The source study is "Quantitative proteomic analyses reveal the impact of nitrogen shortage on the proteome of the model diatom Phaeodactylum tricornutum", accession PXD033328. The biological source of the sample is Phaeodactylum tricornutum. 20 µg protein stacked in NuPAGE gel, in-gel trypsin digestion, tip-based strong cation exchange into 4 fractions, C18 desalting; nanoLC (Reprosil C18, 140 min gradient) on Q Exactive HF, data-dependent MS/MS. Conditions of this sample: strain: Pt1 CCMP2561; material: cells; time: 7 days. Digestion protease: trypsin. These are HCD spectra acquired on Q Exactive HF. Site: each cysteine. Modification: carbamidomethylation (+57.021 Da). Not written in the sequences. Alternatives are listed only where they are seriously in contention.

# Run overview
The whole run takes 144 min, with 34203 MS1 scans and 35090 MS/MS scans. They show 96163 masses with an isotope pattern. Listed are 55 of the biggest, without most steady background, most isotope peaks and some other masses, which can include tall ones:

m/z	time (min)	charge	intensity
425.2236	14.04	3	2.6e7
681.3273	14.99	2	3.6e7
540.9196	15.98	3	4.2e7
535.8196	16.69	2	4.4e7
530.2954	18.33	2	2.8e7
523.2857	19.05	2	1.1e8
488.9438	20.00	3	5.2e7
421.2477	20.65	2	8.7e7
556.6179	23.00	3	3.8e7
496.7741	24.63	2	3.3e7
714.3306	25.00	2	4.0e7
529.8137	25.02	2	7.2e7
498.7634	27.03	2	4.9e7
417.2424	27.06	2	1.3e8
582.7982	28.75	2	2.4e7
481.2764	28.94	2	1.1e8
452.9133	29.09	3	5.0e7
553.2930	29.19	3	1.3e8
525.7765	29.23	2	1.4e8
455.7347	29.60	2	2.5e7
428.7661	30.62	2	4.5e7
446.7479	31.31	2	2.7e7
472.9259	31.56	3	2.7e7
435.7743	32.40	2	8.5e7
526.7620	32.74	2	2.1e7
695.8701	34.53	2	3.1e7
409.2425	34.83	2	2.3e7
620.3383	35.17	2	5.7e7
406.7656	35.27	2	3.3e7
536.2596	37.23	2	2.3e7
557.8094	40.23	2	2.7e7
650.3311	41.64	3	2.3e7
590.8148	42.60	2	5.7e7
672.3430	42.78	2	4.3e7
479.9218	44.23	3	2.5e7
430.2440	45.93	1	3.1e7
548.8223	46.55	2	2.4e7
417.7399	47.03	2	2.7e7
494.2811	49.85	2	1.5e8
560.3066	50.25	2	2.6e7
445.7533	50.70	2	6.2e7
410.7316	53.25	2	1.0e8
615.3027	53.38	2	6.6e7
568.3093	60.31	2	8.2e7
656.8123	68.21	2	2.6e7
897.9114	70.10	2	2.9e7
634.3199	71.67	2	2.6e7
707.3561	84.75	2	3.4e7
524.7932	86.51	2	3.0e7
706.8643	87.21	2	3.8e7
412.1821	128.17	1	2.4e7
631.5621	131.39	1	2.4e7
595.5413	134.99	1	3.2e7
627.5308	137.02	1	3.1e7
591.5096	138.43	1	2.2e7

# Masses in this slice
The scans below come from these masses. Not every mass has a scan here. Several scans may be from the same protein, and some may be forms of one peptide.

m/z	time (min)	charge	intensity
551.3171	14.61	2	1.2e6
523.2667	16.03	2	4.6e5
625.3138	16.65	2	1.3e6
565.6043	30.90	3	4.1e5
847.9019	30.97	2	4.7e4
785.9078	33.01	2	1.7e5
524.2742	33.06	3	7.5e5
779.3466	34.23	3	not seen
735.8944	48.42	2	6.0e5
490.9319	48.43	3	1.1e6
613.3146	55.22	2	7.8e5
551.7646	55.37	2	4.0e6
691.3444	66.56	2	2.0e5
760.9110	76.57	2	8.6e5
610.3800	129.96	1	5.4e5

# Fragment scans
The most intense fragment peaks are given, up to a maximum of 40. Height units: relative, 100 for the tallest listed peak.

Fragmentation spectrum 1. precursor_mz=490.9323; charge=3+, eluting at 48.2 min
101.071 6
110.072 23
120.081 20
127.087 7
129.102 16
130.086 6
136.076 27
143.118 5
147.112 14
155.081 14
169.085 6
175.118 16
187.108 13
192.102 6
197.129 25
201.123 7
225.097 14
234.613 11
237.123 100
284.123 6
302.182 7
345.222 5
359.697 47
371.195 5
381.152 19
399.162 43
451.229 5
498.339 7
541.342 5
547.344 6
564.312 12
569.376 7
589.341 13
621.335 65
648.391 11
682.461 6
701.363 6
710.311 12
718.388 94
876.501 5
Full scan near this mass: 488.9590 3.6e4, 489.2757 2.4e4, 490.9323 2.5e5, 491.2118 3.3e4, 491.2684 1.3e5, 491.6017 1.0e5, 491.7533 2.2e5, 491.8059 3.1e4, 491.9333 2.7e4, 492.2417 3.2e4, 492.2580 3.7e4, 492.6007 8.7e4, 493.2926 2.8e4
Annotation:
immonium H 110.072
y1-H2O 129.102
y1-NH3 130.086
y1 147.112
b2 225.097
b4-H2O 381.152
b4 399.162
y5 547.344
y6 648.391
b7 710.311
y8 876.501
Likeliest peptide: HSSSPVDLTSVTLK 99%

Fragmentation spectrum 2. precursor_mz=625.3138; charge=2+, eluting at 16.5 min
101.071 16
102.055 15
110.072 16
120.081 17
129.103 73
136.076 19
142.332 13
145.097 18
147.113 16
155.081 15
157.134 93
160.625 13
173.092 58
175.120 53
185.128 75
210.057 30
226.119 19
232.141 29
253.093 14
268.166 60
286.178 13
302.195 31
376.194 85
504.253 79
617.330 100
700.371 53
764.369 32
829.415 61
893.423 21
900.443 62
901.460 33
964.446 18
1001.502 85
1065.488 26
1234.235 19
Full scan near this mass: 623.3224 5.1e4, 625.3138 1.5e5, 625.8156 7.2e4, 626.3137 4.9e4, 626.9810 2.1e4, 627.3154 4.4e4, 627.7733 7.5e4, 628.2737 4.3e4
Annotation:
immonium Q 101.071
immonium E 102.055
int(AT-CO) 145.097
int(AT-H2O) 155.081
a2 157.134
int(AT) 173.092
y1 175.120
b2 185.128
y2 232.141
b3-H2O 268.166
b3 286.178
y4 376.194
y5 504.253
y6 617.330
y7-CH4SO 700.371
y7 764.369
y8-CH4SO 829.415
y8 893.423
y9 964.446
y10-CH4SO 1001.502
y10 1065.488
Likeliest peptide: IATAEM[+15.9949]LQGSGR 99%

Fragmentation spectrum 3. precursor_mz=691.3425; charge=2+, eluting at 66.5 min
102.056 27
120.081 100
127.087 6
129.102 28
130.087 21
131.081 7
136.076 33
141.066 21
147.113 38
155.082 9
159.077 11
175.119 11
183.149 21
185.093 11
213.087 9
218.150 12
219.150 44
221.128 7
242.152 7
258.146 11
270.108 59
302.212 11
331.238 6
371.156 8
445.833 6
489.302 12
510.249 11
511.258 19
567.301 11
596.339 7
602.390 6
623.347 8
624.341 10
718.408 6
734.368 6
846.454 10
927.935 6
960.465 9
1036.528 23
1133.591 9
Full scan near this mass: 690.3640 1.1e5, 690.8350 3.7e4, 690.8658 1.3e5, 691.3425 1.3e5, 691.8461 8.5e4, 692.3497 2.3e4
Annotation:
immonium E 102.056
immonium F 120.081
y1-H2O 129.102
y1-NH3 130.087
a2 131.081
b2-H2O 141.066
y1 147.113
b2 159.077
y2 218.150
b3-H2O 270.108
y3 331.238
b4-H2O 371.156
y5 489.302
y6 602.390
y8 846.454
Likeliest peptide: GTETFEDISALAK 90%

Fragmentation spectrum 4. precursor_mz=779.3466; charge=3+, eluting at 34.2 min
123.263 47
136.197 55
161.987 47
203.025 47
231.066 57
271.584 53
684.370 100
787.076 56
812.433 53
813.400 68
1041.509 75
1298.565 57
Annotation:
b6 684.370
b7 813.400
b9 1041.509
Likeliest peptide: RLAIDDELDEDDEEDEKER picked at isotope +2 60%

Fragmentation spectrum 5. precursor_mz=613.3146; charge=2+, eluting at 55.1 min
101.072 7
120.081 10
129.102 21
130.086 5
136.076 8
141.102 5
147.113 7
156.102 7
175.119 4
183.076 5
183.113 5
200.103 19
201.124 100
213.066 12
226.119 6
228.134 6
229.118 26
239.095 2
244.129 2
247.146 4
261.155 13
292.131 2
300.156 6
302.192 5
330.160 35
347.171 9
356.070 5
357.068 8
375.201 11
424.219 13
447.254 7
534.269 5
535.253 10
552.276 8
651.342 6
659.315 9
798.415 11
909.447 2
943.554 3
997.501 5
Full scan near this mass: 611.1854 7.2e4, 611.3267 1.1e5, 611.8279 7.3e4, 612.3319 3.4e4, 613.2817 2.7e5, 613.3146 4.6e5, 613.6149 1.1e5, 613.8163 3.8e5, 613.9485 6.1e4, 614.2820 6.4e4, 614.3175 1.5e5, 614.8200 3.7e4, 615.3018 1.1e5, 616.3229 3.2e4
Annotation:
immonium Q 101.072
immonium F 120.081
y1-H2O 129.102
y1-NH3 130.086
immonium Y 136.076
y1 147.113
int(AQ) 200.103
a2 201.124
int(VQ) 228.134
b2 229.118
y2-NH3 244.129
int(FV) 247.146
y2 261.155
int(QY) 292.131
b3 300.156
int(AQF) 347.171
int(QFV) 375.201
y3 424.219
y4-H2O 534.269
y4-NH3 535.253
y4 552.276
y5 651.342
y6 798.415
y7-NH3 909.447
y8 997.501
Likeliest peptide: DIAQFVQYNK 99%

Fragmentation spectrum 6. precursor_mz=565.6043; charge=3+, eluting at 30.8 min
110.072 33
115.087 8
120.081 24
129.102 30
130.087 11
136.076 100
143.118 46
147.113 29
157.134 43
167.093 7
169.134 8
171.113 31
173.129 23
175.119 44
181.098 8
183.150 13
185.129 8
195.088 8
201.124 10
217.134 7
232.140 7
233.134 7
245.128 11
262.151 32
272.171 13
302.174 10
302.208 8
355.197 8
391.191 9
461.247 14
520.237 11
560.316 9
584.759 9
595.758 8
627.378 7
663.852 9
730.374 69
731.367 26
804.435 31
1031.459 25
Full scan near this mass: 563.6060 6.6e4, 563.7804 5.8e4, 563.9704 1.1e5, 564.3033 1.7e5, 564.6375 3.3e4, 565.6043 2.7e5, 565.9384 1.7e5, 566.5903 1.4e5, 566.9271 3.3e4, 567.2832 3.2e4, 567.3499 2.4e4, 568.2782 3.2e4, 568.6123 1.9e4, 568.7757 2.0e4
Annotation:
immonium H 110.072
a2 143.118
b2 171.113
y1 175.119
y2-NH3 245.128
y2 262.151
y3 391.191
y4 520.237
y10++ 584.759
y6 730.374
y9 1031.459
Likeliest peptide: VALGEGHGEDPLEESR 99%

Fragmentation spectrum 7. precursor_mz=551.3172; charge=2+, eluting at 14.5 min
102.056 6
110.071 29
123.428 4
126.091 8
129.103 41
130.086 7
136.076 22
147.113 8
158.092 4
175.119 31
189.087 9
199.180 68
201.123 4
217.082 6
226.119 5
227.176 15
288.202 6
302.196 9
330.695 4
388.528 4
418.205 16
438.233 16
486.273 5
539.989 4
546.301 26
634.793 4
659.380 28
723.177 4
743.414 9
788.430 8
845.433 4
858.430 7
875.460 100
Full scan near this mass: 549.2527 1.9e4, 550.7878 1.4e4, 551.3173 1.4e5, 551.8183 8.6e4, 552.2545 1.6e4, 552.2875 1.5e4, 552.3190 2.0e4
Annotation:
immonium E 102.056
y1-NH3 158.092
y1 175.119
int(SE-CO) 189.087
a2 199.180
int(IS) 201.123
int(SE) 217.082
b2 227.176
y3 418.205
y7++ 438.233
y4 546.301
y5 659.380
y6 788.430
y7-NH3 858.430
y7 875.460
Likeliest peptide: IISEIKNER 99%

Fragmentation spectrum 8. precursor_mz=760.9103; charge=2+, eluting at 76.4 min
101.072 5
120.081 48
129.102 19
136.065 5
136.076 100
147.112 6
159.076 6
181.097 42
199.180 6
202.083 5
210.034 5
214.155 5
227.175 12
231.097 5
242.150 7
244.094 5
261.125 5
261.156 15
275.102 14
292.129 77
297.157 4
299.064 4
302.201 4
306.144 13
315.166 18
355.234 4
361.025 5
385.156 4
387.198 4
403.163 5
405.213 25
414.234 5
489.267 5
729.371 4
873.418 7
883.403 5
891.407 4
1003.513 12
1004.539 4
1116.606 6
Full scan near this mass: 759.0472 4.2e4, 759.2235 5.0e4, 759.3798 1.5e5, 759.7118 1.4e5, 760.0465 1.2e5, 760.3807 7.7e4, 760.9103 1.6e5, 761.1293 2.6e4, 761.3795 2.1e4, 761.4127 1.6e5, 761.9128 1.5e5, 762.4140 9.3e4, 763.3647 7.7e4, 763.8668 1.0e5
Annotation:
immonium Q 101.072
y1-H2O 129.102
immonium Y 136.076
y1 147.112
int(IL-CO) 199.180
int(QI-CO) 214.155
int(IL) 227.175
int(QI) 242.150
y2 261.156
b2-NH3 275.102
b2 292.129
int(QIL) 355.234
int(CLE-H2O) 385.156
b3-H2O 387.198
int(CLE) 403.163
b3 405.213
y4 489.267
y7-NH3 873.418
y8 1003.513
y9 1116.606
Likeliest peptide: YQILIQCLEVNK 99%

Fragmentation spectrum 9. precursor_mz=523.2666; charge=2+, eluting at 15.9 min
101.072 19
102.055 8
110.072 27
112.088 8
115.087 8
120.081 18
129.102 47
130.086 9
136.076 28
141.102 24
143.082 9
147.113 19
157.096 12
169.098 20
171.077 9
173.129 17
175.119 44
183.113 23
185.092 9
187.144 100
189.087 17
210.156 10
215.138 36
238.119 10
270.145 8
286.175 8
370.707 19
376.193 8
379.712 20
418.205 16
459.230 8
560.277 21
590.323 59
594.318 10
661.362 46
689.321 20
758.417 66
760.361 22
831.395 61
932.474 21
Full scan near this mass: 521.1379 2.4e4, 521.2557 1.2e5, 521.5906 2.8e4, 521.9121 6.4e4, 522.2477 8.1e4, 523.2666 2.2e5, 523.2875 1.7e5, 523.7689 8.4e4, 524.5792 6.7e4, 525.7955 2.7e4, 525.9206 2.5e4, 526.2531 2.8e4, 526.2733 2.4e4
Annotation:
immonium E 102.055
immonium R-NH3 112.088
y1 175.119
a2 187.144
b2 215.138
b3 286.175
y4 418.205
y6 560.277
y7 689.321
y8 760.361
y9 831.395
Likeliest peptide: TLAAEAAGEGR 99%

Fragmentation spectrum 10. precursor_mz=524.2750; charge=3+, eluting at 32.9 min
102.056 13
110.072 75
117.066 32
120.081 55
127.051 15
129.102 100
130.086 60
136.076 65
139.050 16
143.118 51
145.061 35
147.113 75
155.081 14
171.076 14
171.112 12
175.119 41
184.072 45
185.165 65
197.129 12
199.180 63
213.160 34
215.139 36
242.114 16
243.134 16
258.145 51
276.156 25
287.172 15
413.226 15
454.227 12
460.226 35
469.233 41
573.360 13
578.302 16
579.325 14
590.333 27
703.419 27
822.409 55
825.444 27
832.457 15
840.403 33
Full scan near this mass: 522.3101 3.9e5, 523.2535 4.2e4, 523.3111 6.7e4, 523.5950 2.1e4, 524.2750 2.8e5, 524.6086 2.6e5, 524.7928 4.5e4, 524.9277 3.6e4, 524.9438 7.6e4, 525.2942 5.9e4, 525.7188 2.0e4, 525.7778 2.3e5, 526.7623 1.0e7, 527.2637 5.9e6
Annotation:
immonium E 102.056
immonium H 110.072
a2 117.066
b2-H2O 127.051
y1-H2O 129.102
y1-NH3 130.086
b2 145.061
y1 147.113
b3-H2O 184.072
y2-H2O 258.145
y2 276.156
y7++ 413.226
y5 573.360
y11++ 578.302
y7 825.444
Likeliest peptide: GSGLTSATAHDALLEK 90%

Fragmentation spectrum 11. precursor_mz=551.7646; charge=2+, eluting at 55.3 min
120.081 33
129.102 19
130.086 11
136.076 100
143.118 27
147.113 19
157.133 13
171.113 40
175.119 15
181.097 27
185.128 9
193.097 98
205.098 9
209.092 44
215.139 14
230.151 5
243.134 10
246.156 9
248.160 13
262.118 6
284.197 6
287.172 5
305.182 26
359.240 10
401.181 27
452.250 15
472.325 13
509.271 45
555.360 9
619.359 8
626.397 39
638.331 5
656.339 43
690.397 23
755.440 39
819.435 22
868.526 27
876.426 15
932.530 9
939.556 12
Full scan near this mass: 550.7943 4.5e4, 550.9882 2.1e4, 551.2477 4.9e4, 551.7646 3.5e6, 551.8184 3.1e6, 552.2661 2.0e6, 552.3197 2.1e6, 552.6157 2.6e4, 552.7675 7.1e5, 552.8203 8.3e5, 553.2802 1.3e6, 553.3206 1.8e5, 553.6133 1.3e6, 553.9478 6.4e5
Annotation:
immonium F 120.081
y1-H2O 129.102
y1-NH3 130.086
immonium Y 136.076
y1 147.113
int(FG) 205.098
b2-H2O 209.092
y2-H2O 230.151
y2 248.160
int(GFG) 262.118
y3-H2O 287.172
y3 305.182
y4 452.250
y5 509.271
y6-H2O 638.331
y6 656.339
y8 876.426
Likeliest peptide: EPGYFGFGTK 99%
Another precursor seems to contribute: VALEAM[+15.9949]ILAR (2+, m/z 551.82): b2 171.113, y1 175.119, y2 246.156, b3 284.197, y3 359.240, y4 472.325, y5 619.359, y6 690.397, y7 819.435

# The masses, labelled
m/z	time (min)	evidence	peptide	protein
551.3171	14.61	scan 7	IISEIKNER	Uncharacterized protein (B7G7Q5)
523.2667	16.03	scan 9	TLAAEAAGEGR	Uncharacterized protein (B7G7Q5)
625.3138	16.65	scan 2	IATAEM[+15.9949]LQGSGR	Lhcr12
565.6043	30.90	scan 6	VALGEGHGEDPLEESR	Uncharacterized protein (B7G7Q5)
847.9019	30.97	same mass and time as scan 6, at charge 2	VALGEGHGEDPLEESR	Uncharacterized protein (B7G7Q5)
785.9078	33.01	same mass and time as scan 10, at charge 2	GSGLTSATAHDALLEK	Lhcr12
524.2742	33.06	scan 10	GSGLTSATAHDALLEK	Lhcr12
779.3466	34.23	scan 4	RLAIDDELDEDDEEDEKER picked at isotope +2 (uncertain)	Uncharacterized protein (B7G7Q5), if the peptide is right
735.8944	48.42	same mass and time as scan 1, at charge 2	HSSSPVDLTSVTLK	CPNE1b
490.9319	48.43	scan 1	HSSSPVDLTSVTLK	CPNE1b
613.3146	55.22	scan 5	DIAQFVQYNK	CPNE1b
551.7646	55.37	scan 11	EPGYFGFGTK	Lhcr12
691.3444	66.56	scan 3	GTETFEDISALAK	Uncharacterized protein (B7G7Q5)
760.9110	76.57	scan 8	YQILIQCLEVNK	Uncharacterized protein (B7G7Q5)
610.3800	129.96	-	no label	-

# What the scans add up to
- Scans 1 and 5: 2 peptides of Copine 1 (CPNE1b, B7FSV2). These scans cover residues 429-452 of its 469 residues.
- Scans 2, 10 and 11: 3 peptides of Protein fucoxanthin chlorophyll a/c protein (Lhcr12, B7FQE0). These scans cover residues 102-117 and 136-157 of its 202 residues.
- Scans 3, 6, 7, 8 and 9: 5 peptides of Uncharacterized protein (PHATRDRAFT_48573, B7G7Q5). These scans cover residues 314-325, 359-367, 386-398 and 492-518 of its 648 residues. Scan 4 may belong here too.